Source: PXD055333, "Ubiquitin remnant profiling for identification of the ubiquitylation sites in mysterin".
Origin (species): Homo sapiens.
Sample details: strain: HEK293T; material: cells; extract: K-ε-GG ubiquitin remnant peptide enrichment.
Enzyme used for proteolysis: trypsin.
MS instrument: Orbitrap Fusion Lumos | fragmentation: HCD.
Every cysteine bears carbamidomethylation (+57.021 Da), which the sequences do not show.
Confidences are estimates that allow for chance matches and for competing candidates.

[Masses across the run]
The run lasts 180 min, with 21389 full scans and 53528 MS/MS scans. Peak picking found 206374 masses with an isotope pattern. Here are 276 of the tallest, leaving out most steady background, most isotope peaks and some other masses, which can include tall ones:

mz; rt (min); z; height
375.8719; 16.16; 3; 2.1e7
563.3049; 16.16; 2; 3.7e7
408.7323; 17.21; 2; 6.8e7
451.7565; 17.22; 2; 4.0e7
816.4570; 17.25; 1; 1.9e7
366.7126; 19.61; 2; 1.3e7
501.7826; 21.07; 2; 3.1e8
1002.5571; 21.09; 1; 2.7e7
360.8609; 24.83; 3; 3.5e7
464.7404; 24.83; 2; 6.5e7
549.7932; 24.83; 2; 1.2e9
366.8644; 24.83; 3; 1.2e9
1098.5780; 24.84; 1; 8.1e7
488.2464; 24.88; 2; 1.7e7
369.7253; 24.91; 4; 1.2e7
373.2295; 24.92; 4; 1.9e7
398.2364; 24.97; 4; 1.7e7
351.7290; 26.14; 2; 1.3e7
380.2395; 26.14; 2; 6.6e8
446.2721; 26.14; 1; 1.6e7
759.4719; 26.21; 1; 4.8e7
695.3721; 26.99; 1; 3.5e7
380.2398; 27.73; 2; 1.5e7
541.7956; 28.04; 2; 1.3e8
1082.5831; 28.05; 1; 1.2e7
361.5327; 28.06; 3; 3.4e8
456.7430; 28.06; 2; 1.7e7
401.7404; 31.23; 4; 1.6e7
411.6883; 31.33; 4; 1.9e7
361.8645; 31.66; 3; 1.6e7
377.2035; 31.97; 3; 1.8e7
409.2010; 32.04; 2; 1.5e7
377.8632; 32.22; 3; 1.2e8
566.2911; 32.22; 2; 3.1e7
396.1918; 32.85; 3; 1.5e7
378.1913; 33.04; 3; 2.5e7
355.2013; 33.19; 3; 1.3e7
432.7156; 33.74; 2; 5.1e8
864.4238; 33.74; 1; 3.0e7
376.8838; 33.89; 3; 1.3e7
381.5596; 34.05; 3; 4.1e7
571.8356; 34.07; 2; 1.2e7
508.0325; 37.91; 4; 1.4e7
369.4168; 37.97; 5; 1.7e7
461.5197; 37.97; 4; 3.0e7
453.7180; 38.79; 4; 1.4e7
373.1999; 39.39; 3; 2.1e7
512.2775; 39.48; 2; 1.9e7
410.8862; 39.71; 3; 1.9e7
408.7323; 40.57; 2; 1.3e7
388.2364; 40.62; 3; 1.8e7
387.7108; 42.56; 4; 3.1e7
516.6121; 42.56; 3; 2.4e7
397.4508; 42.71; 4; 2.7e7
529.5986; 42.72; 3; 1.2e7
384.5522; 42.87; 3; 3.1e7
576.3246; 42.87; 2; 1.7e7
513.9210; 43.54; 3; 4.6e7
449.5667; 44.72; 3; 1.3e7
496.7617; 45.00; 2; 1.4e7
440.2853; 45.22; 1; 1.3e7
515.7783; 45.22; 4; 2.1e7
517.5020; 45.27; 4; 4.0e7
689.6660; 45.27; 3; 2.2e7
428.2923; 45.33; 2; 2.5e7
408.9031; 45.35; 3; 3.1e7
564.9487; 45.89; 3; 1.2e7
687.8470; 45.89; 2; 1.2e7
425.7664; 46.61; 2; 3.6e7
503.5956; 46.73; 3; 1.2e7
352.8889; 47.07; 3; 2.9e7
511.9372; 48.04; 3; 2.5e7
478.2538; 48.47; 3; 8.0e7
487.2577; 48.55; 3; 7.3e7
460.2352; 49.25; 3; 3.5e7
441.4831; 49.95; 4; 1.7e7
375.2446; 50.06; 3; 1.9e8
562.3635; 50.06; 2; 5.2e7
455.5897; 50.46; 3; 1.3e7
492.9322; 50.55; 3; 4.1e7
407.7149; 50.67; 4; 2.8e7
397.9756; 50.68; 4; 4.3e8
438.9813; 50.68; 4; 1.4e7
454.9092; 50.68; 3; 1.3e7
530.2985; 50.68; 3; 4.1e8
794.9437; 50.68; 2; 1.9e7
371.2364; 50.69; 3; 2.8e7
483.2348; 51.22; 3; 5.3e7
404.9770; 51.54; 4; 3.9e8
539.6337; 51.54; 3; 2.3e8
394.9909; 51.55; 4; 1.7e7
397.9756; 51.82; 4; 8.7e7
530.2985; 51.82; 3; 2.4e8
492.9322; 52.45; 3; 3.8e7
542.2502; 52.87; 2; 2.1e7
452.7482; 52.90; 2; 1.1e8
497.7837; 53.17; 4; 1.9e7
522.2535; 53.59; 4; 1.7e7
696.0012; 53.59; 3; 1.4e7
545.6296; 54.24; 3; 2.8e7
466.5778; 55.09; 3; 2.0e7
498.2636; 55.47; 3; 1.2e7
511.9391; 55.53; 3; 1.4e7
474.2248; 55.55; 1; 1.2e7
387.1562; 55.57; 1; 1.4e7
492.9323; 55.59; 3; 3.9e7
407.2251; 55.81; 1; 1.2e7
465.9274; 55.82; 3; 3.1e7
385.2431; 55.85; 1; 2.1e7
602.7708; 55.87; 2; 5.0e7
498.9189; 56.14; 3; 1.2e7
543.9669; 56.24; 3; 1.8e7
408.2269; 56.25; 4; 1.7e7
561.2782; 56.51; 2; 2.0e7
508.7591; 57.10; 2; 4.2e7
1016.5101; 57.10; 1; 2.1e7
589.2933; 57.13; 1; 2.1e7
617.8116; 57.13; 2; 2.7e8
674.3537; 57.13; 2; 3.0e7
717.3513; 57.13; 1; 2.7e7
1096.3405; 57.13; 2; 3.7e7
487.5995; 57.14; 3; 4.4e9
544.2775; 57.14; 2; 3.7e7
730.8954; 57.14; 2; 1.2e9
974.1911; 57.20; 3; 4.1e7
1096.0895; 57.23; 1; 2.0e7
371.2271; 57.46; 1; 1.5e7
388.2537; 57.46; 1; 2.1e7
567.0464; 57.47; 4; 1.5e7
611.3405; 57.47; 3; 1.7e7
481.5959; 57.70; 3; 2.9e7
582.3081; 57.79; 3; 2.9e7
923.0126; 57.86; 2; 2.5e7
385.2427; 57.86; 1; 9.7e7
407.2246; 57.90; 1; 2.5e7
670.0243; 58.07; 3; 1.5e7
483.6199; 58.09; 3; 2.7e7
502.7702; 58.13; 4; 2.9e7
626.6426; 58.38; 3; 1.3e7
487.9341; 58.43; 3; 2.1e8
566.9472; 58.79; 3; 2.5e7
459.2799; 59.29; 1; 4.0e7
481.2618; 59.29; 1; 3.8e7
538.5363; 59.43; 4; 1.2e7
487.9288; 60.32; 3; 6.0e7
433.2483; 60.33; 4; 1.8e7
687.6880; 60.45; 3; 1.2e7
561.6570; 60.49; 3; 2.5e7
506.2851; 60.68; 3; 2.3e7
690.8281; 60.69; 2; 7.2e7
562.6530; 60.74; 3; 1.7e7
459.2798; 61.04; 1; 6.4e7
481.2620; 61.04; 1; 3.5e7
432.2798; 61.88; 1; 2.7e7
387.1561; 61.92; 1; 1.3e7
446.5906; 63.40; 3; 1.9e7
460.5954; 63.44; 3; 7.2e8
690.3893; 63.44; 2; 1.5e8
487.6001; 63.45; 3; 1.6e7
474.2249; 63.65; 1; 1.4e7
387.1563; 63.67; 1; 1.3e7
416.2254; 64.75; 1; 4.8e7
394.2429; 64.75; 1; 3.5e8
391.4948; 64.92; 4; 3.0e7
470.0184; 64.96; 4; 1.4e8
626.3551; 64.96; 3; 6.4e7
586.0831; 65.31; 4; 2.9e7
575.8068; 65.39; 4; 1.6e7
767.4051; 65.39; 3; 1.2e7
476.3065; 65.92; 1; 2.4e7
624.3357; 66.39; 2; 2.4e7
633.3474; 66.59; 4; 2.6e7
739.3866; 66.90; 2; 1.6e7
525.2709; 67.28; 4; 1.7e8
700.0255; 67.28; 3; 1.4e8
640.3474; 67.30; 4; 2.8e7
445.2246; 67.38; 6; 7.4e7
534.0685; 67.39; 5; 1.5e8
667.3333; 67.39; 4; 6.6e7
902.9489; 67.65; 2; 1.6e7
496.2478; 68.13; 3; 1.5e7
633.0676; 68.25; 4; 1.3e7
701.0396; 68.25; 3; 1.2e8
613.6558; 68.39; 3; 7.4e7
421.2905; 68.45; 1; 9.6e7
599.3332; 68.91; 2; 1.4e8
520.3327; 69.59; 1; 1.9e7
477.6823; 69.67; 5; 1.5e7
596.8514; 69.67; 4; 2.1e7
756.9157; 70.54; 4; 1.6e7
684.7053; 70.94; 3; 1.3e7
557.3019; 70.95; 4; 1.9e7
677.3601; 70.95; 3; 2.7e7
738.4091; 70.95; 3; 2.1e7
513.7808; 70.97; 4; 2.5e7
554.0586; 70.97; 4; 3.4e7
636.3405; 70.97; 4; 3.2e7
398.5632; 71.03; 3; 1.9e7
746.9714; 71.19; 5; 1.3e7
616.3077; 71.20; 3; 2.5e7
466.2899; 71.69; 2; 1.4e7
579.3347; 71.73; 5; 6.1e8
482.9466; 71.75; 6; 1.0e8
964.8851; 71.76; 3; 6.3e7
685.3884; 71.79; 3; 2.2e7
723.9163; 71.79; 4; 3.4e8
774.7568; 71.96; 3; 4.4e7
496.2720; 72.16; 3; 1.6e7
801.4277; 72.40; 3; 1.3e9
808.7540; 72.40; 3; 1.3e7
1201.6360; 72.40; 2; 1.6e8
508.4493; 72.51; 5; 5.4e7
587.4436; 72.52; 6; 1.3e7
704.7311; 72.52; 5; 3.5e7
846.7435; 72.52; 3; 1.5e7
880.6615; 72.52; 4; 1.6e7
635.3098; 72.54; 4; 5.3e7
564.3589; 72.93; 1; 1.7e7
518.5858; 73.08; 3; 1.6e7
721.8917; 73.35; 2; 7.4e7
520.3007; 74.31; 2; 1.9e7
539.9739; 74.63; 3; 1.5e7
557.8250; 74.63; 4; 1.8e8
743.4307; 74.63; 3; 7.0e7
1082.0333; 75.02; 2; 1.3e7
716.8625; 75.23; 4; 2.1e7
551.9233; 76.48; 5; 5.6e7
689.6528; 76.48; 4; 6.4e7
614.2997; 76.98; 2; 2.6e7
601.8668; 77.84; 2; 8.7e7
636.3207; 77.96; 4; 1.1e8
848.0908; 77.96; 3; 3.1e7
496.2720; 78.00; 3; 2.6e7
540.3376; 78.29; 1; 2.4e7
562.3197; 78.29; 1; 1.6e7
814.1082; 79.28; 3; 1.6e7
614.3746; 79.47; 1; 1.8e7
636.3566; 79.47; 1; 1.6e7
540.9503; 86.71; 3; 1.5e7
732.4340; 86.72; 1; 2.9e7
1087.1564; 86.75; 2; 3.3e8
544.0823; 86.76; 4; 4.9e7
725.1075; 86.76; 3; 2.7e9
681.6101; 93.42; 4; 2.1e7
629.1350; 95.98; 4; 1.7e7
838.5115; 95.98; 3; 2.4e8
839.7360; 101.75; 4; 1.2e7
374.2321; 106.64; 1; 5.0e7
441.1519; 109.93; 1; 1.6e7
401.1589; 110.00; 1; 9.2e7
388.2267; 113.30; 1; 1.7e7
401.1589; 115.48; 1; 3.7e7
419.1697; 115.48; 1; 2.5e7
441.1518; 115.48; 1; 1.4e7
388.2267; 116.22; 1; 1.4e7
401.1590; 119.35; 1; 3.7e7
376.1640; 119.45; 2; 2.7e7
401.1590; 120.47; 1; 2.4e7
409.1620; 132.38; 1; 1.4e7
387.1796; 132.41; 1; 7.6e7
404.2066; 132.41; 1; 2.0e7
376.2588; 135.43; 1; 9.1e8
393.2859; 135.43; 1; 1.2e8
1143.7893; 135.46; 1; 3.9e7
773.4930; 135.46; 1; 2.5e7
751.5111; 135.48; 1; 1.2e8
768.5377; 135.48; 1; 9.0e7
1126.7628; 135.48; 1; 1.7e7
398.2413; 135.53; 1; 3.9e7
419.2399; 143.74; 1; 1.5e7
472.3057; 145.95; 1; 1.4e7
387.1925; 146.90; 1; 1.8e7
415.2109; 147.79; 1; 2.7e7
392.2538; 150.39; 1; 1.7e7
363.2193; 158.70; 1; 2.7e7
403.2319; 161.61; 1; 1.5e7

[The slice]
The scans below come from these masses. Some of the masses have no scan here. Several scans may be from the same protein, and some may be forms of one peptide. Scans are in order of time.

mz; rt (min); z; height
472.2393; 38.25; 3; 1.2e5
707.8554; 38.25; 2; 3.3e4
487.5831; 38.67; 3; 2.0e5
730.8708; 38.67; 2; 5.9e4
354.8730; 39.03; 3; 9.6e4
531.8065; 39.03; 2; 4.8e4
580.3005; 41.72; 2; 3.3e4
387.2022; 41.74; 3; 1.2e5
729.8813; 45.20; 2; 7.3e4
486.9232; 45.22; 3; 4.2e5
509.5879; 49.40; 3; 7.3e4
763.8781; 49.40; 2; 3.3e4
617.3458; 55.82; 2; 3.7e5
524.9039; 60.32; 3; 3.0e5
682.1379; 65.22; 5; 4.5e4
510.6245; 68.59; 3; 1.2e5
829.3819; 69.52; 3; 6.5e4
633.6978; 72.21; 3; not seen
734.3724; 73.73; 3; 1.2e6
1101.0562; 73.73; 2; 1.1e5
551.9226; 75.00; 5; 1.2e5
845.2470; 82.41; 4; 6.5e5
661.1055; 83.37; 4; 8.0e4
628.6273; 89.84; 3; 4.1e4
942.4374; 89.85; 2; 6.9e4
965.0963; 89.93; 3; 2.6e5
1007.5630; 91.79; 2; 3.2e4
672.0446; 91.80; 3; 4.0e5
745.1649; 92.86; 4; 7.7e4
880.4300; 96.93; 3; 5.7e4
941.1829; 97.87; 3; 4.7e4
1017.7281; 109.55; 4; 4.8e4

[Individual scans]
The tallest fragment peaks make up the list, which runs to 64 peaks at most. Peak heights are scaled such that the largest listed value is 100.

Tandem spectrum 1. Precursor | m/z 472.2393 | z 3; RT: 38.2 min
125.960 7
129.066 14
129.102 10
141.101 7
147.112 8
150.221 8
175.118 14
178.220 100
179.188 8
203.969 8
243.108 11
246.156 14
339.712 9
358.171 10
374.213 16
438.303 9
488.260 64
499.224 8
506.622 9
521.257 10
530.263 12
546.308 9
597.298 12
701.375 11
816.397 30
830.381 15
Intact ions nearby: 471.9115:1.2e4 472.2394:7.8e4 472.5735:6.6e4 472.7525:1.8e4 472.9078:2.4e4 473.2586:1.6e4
Sequences that fit: {"GAIDK[GG]DNVNQAR": 0.99}
Protein: Paraneoplastic antigen Ma1 (PNMA1, Q8ND90)
Labelled peaks: 129.07: b2; 175.12: y1; 246.16: y2; 374.21: y3; 488.26: y4; 521.26: b9++; 701.38: y6; 816.40: y7

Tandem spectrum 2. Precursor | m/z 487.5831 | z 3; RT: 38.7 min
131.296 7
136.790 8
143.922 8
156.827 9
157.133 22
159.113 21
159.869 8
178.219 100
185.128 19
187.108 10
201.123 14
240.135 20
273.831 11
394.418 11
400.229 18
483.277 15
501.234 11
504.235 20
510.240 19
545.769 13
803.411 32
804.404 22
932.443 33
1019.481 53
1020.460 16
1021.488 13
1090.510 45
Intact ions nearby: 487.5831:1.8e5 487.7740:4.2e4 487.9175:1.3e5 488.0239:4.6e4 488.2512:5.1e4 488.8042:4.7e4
Sequences that fit: {"VSAIASEGK[GG]AEER": 0.99}
Protein: Negative elongation factor B (NELFB, Q8WX92)
Labelled peaks: 157.13: internal AI-CO; 159.11: a2; 185.13: internal AI; 187.11: b2; 240.14: b3-H2O; 501.23: y8-H2O++; 504.24: y4; 510.24: y8++; 545.77: y9++; 803.41: y6; 932.44: y7; 1019.48: y8; 1090.51: y9

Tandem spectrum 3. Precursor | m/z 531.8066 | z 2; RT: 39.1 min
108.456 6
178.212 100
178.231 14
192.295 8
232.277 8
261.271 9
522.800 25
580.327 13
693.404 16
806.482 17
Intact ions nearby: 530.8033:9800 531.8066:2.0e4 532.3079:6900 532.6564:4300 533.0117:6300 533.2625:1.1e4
Sequences that fit: {"QQLLYK[GG]R": 0.99}
Protein: General transcription factor 3C polypeptide 1 (GTF3C1, Q12789)
Labelled peaks: 522.80: parent-H2O++; 580.33: y3; 693.40: y4; 806.48: y5

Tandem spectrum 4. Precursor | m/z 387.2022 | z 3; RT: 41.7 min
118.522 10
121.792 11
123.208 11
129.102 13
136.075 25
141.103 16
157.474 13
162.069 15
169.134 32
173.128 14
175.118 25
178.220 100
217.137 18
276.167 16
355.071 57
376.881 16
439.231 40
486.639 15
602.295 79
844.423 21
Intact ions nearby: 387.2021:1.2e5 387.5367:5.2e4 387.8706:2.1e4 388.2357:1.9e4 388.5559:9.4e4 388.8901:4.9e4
Sequences that fit: {"IMAK[GG]YYTR": 0.99}
Protein: 26S proteasome non-ATPase regulatory subunit 12 (PSMD12, O00232)
Labelled peaks: 136.08: imm Y; 175.12: y1; 217.14: a2; 276.17: y2; 439.23: y3; 602.30: y4

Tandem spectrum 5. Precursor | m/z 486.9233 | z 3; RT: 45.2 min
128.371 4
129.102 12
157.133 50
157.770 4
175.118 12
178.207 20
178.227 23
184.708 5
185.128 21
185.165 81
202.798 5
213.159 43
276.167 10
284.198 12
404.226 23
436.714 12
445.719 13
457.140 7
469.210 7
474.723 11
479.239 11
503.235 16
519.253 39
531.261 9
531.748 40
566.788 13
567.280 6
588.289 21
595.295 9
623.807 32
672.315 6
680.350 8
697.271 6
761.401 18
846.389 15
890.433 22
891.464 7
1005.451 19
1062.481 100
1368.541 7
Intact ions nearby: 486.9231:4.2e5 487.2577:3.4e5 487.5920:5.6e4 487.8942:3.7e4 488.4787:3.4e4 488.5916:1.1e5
Sequences that fit: {"VLAIGDEK[GG]DQTR": 0.99}
Protein: General transcription factor 3C polypeptide 1 (GTF3C1, Q12789)
Labelled peaks: 157.13: internal LA-CO; 175.12: y1; 185.13: internal LA; 185.17: a2; 213.16: b2; 276.17: y2; 284.20: b3; 404.23: y3; 436.71: y6-H2O++; 445.72: y6++; 503.24: y7++; 519.25: y4; 531.75: y8++; 588.29: y9++; 623.81: y10++; 680.35: y11++; 761.40: y5; 890.43: y6; 1005.45: y7; 1062.48: y8

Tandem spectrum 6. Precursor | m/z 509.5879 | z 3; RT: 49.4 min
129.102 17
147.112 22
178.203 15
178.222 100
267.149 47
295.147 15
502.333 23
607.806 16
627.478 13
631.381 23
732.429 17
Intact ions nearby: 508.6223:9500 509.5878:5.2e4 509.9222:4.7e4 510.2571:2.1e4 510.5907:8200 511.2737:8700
Sequences that fit: {"FFQEENTEK[GG]LK": 0.99}
Protein: 26S proteasome non-ATPase regulatory subunit 12 (PSMD12, O00232)
Labelled peaks: 129.10: y1-H2O; 147.11: y1; 267.15: a2; 295.15: b2; 502.33: y3; 607.81: y9-H2O++; 631.38: y4; 732.43: y5

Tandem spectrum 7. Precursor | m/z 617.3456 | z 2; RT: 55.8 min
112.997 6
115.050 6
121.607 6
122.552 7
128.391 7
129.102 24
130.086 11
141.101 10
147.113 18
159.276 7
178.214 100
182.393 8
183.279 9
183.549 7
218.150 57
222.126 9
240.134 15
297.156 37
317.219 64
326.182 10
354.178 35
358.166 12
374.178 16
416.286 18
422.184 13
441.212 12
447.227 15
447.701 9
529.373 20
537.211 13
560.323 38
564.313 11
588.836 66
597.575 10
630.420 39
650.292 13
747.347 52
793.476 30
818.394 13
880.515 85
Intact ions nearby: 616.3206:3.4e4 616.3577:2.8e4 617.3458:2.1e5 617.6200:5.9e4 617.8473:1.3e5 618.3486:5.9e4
Sequences that fit: {"[Gln->pyro-Glu]-QK[GG]SYTLVVAK": 0.99}
Protein: Band 4.1-like protein 2 (EPB41L2, O43491)
Labelled peaks: 129.10: y1-H2O; 130.09: y1-NH3; 147.11: y1; 218.15: y2; 317.22: y3; 326.18: a2; 354.18: b2; 416.29: y4; 441.21: b3; 529.37: y5; 630.42: y6; 793.48: y7; 818.39: b6; 880.52: y8

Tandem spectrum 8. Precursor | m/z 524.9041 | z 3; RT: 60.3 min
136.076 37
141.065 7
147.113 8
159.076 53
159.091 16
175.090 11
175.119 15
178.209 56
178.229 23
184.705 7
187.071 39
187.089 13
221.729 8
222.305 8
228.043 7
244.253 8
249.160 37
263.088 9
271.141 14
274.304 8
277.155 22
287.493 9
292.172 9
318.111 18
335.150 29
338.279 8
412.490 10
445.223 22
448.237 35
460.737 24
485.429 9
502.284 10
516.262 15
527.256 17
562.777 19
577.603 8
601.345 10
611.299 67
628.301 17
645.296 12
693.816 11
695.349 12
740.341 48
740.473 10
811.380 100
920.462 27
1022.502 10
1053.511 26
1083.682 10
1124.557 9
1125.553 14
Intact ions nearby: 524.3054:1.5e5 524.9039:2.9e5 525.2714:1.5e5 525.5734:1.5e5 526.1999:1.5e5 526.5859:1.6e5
Sequences that fit: {"DAMMAK[GG]AEYLCR": 0.99}
Protein: 26S proteasome non-ATPase regulatory subunit 6 (PSMD6, Q15008)
Labelled peaks: 136.08: imm Y; 159.08: a2; 175.12: y1; 187.07: b2; 249.16: internal YL-CO; 263.09: internal MM; 277.16: internal YL; 318.11: b3; 335.15: y2; 445.22: internal MAK[GG]; 448.24: y3; 516.26: internal MAK[GG]A; 527.26: y7++; 562.78: y8++; 611.30: y4; 628.30: y9++; 693.82: y10++; 740.34: y5; 811.38: y6; 1053.51: y7; 1124.56: y8

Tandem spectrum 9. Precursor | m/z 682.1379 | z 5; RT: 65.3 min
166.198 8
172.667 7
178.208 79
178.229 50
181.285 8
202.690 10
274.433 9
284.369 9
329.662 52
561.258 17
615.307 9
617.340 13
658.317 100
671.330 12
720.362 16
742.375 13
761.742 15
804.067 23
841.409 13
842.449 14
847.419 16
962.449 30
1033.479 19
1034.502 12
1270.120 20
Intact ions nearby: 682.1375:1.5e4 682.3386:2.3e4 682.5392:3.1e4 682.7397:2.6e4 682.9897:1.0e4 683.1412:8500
Sequences that fit: {"DGGDK[GG]KEPTQAVVEEQVLDKEEPLPEEQR": 0.30, "DGGDKK[GG]EPTQAVVEEQVLDKEEPLPEEQR": 0.20, "DGGDKKEPTQAVVEEQVLDK[GG]EEPLPEEQR": 0.05, "something unlisted": 0.45}
The fragments leave the site open.
Protein: Band 4.1-like protein 2 (EPB41L2, O43491), if the peptide is right
Labelled peaks for the first candidate: 329.66: y5++; 561.26: y4; 615.31: internal DK[GG]KE; 658.32: y5; 720.36: b13++; 804.07: b21+++; 1270.12: b22++

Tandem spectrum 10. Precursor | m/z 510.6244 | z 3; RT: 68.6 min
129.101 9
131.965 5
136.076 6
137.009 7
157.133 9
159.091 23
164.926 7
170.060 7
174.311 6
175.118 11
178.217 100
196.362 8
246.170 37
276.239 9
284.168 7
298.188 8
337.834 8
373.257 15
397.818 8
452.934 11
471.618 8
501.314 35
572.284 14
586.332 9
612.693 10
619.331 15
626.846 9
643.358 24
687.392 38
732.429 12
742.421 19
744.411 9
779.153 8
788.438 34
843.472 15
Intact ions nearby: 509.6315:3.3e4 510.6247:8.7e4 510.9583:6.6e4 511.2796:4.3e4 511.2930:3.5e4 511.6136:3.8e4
Sequences that fit: {"VK[GG]GPFVTWQVVR": 0.99}
Protein: General transcription factor 3C polypeptide 1 (GTF3C1, Q12789)
Labelled peaks: 159.09: imm W; 175.12: y1; 373.26: y3; 501.31: y4; 643.36: b5; 687.39: y5; 742.42: b6; 788.44: y6; 843.47: b7

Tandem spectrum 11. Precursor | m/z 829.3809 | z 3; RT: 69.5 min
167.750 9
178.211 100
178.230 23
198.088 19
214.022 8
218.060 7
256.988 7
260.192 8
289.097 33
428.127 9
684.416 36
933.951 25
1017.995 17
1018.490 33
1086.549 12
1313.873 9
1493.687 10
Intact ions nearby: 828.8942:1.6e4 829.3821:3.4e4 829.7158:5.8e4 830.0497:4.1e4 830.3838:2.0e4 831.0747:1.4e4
Sequences that fit: {"GCAYPAPYLDEYGETDPGLK[GG]R": 0.90}
Protein: E3 ubiquitin-protein ligase UBR1 (UBR1, Q8IWV7)
Labelled peaks: 218.06: b2; 289.10: b3; 684.42: y5; 933.95: y15++; 1018.00: y17++; 1018.49: y17++ isotope; 1086.55: y9; 1493.69: y12

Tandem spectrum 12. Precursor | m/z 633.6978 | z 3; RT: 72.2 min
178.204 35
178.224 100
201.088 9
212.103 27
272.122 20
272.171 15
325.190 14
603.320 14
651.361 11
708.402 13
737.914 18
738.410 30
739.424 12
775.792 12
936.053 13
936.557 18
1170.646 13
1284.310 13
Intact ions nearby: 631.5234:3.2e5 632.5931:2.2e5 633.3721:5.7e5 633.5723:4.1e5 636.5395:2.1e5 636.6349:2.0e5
Sequences that fit: {"AEALVLMGTK[GG]ANLVTPR via the M+1 peak": 0.50, "something unlisted": 0.50}
Protein: DNA-directed RNA polymerase III subunit RPC1 (POLR3A, O14802), if the peptide is right
Labelled peaks: 201.09: b2; 272.12: b3; 272.17: y2; 651.36: y11++; 1170.65: y10

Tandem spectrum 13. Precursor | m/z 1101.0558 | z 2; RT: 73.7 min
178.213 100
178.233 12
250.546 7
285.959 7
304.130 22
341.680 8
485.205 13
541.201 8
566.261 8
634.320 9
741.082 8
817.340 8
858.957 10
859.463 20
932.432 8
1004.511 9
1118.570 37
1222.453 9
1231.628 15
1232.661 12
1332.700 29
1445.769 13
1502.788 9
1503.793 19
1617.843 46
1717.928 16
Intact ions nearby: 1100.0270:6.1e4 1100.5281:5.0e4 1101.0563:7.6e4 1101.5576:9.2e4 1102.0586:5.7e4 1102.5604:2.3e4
Sequences that fit: {"SSFYVN[Deamidated]GLTLGGQK[GG]CSVIR": 0.90}
Protein: Profilin-1 (PFN1, P07737)
Labelled peaks: 304.13: b3-H2O; 485.21: b4; 566.26: b5-H2O; 858.96: y15++; 859.46: y15++ isotope; 1004.51: y7; 1118.57: y9; 1332.70: y11; 1445.77: y12; 1502.79: y13; 1617.84: y14

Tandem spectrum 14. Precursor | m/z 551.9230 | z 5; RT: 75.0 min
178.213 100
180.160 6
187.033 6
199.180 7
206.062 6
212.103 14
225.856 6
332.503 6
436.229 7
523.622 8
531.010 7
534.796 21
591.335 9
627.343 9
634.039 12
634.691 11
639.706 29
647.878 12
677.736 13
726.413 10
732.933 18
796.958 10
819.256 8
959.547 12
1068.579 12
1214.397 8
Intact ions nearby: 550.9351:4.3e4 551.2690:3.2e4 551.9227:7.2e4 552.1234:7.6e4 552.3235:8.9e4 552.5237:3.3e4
Sequences that fit: {"VTIAQGGVLPNIQAVLLPKK[GG]TESHK": 0.40, "VTIAQGGVLPNIQAVLLPK[GG]KTESHK": 0.40, "VTIAQGGVLPNIQAVLLPKKTESHK[GG]": 0.05}
The fragments leave the site open.
Protein: Histone H2A type 2-B (H2AC21, Q8IUE6) (or a close relative)
Labelled peaks for the first candidate: 534.80: y8++; 591.34: y9++; 627.34: b7; 639.71: y16+++; 647.88: y10++; 726.41: b8; 732.93: y12++; 796.96: y13++; 1068.58: y8

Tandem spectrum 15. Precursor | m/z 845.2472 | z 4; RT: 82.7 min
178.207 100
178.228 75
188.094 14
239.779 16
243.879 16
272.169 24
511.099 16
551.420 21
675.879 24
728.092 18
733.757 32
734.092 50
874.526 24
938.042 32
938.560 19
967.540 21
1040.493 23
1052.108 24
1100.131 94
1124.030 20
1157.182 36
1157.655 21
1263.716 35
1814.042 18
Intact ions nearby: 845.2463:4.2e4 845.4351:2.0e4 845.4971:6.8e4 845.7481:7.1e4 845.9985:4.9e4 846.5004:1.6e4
Sequences that fit: {"LLGGVTIAQGGVLPNIQAVLLPKKTESHK[GG]PGK": 0.20, "LLGGVTIAQGGVLPNIQAVLLPKKTESHKPGK[GG]": 0.15, "LLGGVTIAQGGVLPNIQAVLLPKK[GG]TESHKPGK": 0.15, "LLGGVTIAQGGVLPNIQAVLLPK[GG]KTESHKPGK": 0.10, "something unlisted": 0.40}
The fragments leave the site open.
Protein: Histone H2A type 2-B (H2AC21, Q8IUE6), if the peptide is right
Labelled peaks for the first candidate: 272.17: y4++; 675.88: y11++; 733.76: y19+++; 734.09: y19+++ isotope; 938.04: y16++; 1100.13: y19++

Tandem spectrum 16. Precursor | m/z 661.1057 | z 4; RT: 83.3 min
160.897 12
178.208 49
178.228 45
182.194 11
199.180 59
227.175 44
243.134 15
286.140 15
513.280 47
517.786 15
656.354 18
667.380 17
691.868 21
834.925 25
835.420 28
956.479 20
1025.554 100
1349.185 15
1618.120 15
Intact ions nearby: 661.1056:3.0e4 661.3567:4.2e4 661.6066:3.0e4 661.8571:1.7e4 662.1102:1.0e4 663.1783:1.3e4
Sequences that fit: {"LILEYVK[GG]ASEAGEVPFNHEILR": 0.60, "something unlisted": 0.40}
Protein: COP9 signalosome complex subunit 6 (COPS6, Q7L5N1), if the peptide is right
Labelled peaks: 199.18: a2; 227.18: b2; 243.13: internal LE; 286.14: internal GEV; 513.28: y8++; 667.38: y5; 834.93: y15++; 835.42: y15++ isotope; 1025.55: y8

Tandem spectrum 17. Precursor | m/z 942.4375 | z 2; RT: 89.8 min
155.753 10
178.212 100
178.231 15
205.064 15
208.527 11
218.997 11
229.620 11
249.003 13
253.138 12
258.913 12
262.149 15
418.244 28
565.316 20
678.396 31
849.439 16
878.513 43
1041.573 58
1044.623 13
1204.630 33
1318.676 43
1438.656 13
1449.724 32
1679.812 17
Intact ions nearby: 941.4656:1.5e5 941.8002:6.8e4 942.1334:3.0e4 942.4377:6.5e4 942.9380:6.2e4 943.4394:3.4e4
Sequences that fit: {"GM[Oxidation]TEMNYYTVLFGVSR": 0.99}
Protein: Citrate synthase, mitochondrial (CS, O75390)
Labelled peaks: 205.06: b2; 262.15: y2; 418.24: y4; 565.32: y5; 678.40: y6; 878.51: y8; 1041.57: y9; 1204.63: y10; 1318.68: y11; 1449.72: y12; 1679.81: y14

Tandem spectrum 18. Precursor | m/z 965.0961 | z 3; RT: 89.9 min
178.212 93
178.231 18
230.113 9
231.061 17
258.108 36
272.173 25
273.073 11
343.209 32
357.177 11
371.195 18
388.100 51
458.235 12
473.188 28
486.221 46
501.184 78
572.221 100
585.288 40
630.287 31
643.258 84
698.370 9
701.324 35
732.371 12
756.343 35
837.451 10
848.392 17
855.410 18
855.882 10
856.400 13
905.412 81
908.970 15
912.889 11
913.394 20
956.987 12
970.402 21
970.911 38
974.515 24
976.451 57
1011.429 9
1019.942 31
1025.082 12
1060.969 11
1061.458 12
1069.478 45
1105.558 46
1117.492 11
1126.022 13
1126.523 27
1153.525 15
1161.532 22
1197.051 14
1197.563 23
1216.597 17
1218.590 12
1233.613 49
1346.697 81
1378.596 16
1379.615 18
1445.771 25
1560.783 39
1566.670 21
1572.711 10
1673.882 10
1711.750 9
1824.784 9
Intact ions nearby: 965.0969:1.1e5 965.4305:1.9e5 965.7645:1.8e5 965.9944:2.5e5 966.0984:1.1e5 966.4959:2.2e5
Sequences that fit: {"[Acetyl]-DDDIAALVVDNGSGMCK[GG]AGFAGDDAPR": 0.99}
Protein: Actin, cytoplasmic 1 (ACTB, P60709)
Labelled peaks: 231.06: internal DD; 272.17: y2; 273.07: b2; 343.21: y3; 371.20: internal DIAA; 388.10: b3; 458.24: y4; 473.19: a4; 501.18: b4; 572.22: b5; 630.29: y6; 643.26: b6; 701.32: y7; 756.34: b7; 848.39: y8; 855.41: b8; 855.88: y16++; 905.41: y9; 912.89: y17++; 913.39: y17++ isotope; 970.40: y18++; 970.91: y18++ isotope; 976.45: y10; 1011.43: y19-NH3++; 1019.94: y19++; 1060.97: y20-NH3++; 1069.48: y20++; 1117.49: y21-NH3++; 1126.02: y21++; 1126.52: y21++ isotope; 1161.53: y22++; 1197.05: y23++; 1218.59: y11; 1566.67: y14; 1824.78: y17

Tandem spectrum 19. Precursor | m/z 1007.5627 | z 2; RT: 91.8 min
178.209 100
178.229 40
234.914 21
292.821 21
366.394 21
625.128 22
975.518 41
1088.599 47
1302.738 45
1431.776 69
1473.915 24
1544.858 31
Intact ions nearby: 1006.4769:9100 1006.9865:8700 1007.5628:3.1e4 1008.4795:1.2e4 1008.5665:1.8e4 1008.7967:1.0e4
Sequences that fit: {"LQEVIETLLSLEK[GG]QTR": 0.90}
Protein: 26S proteasome non-ATPase regulatory subunit 12 (PSMD12, O00232)
Labelled peaks: 975.52: y7; 1088.60: y8; 1302.74: y10; 1431.78: y11; 1544.86: y12

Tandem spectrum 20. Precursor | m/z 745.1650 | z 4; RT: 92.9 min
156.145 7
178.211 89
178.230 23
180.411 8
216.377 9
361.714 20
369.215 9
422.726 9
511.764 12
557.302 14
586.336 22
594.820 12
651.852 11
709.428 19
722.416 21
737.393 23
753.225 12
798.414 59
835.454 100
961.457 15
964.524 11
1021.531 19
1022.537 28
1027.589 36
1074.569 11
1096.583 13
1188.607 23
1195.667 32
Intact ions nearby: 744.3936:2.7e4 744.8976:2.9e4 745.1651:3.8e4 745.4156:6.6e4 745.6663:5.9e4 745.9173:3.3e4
Sequences that fit: {"GILQLDK[GG]VDVIPVTAINLYPDGPEKR": 0.90}
Protein: Glycoprotein integral membrane protein 1 (GINM1, Q9NU53)
Labelled peaks: 369.22: internal PVTA; 557.30: y15+++; 586.34: y5; 737.39: y13++; 798.41: y7; 835.45: y15++; 961.46: y8; 1074.57: y9; 1096.58: b9; 1188.61: y10; 1195.67: b10

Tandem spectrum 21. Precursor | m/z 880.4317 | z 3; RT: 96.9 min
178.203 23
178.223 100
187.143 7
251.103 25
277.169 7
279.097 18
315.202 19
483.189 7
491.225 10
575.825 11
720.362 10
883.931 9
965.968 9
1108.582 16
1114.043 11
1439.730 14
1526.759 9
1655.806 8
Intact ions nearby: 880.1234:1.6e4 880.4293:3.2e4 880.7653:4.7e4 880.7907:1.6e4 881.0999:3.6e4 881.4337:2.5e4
Sequences that fit: {"DYFGLLFQESPEQK[GG]NWLDPAK": 0.90}
Protein: Band 4.1-like protein 2 (EPB41L2, O43491)
Labelled peaks: 251.10: a2; 279.10: b2; 315.20: y3; 483.19: b4; 720.36: y11++; 883.93: y14-NH3++; 965.97: y15++; 1439.73: y11; 1526.76: y12; 1655.81: y13

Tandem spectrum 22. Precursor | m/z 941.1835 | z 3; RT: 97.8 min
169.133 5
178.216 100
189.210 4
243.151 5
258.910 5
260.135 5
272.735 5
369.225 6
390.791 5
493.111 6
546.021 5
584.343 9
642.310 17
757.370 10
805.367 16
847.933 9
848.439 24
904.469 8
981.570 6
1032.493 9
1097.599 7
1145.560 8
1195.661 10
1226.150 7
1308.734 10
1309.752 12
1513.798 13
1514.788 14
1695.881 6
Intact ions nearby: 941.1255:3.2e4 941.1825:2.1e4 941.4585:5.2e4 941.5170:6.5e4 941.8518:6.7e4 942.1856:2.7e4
Compared with scan 20, the neutral mass is about 156.10 Da lighter. Recurring here: that scan's b10. Shifted by that mass: that scan's y7 to 642.31 (y6 here), y8 to 805.37 (y7 here), y10 to 1032.49 (y9 here).
Sequences that fit: {"GILQLDK[GG]VDVIPVTAINLYPDGPEK": 0.90}
Protein: Glycoprotein integral membrane protein 1 (GINM1, Q9NU53)
Labelled peaks: 642.31: y6; 805.37: y7; 981.57: b8; 1032.49: y9; 1145.56: y10; 1195.66: b10; 1308.73: b11; 1513.80: y14

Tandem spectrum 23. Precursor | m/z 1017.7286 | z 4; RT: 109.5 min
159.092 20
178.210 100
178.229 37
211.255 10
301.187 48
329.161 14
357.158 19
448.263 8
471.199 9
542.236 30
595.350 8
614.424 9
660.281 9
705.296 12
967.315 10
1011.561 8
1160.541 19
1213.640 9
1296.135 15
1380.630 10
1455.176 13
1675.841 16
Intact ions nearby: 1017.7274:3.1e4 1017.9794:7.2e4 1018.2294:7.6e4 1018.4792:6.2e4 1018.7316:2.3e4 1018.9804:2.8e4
Sequences that fit: {"[Acetyl]-AGWNAYIDNLMADGTCQDAAIVGYK[GG]DSPSVWAAVPGK": 0.90}
Protein: Profilin-1 (PFN1, P07737)
Labelled peaks: 159.09: imm W; 301.19: y3; 329.16: a3; 357.16: b3; 471.20: b4; 542.24: b5; 705.30: b6; 1011.56: y10; 1160.54: b10; 1296.14: y24++; 1675.84: y15

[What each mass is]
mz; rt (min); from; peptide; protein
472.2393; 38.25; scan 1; GAIDK[GG]DNVNQAR; PNMA1
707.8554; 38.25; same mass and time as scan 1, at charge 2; GAIDK[GG]DNVNQAR; PNMA1
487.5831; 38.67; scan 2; VSAIASEGK[GG]AEER; NELFB
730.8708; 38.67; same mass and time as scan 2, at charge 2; VSAIASEGK[GG]AEER; NELFB
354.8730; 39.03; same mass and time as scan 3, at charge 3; QQLLYK[GG]R; GTF3C1
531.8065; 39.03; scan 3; QQLLYK[GG]R; GTF3C1
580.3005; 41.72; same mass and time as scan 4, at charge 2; IMAK[GG]YYTR; PSMD12
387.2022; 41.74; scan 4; IMAK[GG]YYTR; PSMD12
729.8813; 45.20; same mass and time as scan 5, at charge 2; VLAIGDEK[GG]DQTR; GTF3C1
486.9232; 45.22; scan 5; VLAIGDEK[GG]DQTR; GTF3C1
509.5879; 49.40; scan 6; FFQEENTEK[GG]LK; PSMD12
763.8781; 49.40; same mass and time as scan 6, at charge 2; FFQEENTEK[GG]LK; PSMD12
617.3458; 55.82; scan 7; [Gln->pyro-Glu]-QK[GG]SYTLVVAK; EPB41L2
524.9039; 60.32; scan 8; DAMMAK[GG]AEYLCR; PSMD6
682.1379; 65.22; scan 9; DGGDK[GG]KEPTQAVVEEQVLDKEEPLPEEQR (only a guess); EPB41L2, if the peptide is right
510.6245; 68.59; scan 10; VK[GG]GPFVTWQVVR; GTF3C1
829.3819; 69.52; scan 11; GCAYPAPYLDEYGETDPGLK[GG]R; UBR1
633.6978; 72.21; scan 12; AEALVLMGTK[GG]ANLVTPR via the M+1 peak (uncertain); POLR3A, if the peptide is right
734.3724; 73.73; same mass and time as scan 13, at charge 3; SSFYVN[Deamidated]GLTLGGQK[GG]CSVIR; PFN1
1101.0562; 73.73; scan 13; SSFYVN[Deamidated]GLTLGGQK[GG]CSVIR; PFN1
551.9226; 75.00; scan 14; VTIAQGGVLPNIQAVLLPKK[GG]TESHK (site uncertain); H2AC21 (or a close relative)
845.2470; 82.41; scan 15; LLGGVTIAQGGVLPNIQAVLLPKKTESHK[GG]PGK (only a guess); H2AC21, if the peptide is right
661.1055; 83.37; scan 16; LILEYVK[GG]ASEAGEVPFNHEILR (uncertain); COPS6, if the peptide is right
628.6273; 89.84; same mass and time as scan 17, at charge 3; GM[Oxidation]TEMNYYTVLFGVSR; CS
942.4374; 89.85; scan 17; GM[Oxidation]TEMNYYTVLFGVSR; CS
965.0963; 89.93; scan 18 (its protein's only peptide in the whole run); [Acetyl]-DDDIAALVVDNGSGMCK[GG]AGFAGDDAPR; ACTB (rests on one peptide)
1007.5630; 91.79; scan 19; LQEVIETLLSLEK[GG]QTR; PSMD12
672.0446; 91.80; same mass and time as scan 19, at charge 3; LQEVIETLLSLEK[GG]QTR; PSMD12
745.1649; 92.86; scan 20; GILQLDK[GG]VDVIPVTAINLYPDGPEKR; GINM1
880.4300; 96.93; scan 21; DYFGLLFQESPEQK[GG]NWLDPAK; EPB41L2
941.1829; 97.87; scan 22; GILQLDK[GG]VDVIPVTAINLYPDGPEK; GINM1
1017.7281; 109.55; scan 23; [Acetyl]-AGWNAYIDNLMADGTCQDAAIVGYK[GG]DSPSVWAAVPGK; PFN1

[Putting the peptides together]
- Scans 3, 5 and 10: 3 peptides of General transcription factor 3C polypeptide 1 (GTF3C1, Q12789). These scans cover residues 953-959, 1287-1298 and 1402-1413 of its 2109 residues.
- Scans 4, 6 and 19: 3 peptides of 26S proteasome non-ATPase regulatory subunit 12 (PSMD12, O00232). These scans cover residues 40-55, 213-223 and 365-372 of its 456 residues.
- Scans 7 and 21: 2 peptides of Band 4.1-like protein 2 (EPB41L2, O43491). These scans cover residues 85-94 and 257-277 of its 1005 residues. Scan 9 may belong here too.
- Scans 13 and 23: 2 peptides of Profilin-1 (PFN1, P07737). These scans cover residues 2-38 and 57-75 of its 140 residues.
- Scans 20 and 22: 2 peptides of Glycoprotein integral membrane protein 1 (GINM1, Q9NU53). These scans cover residues 295-320 of its 330 residues.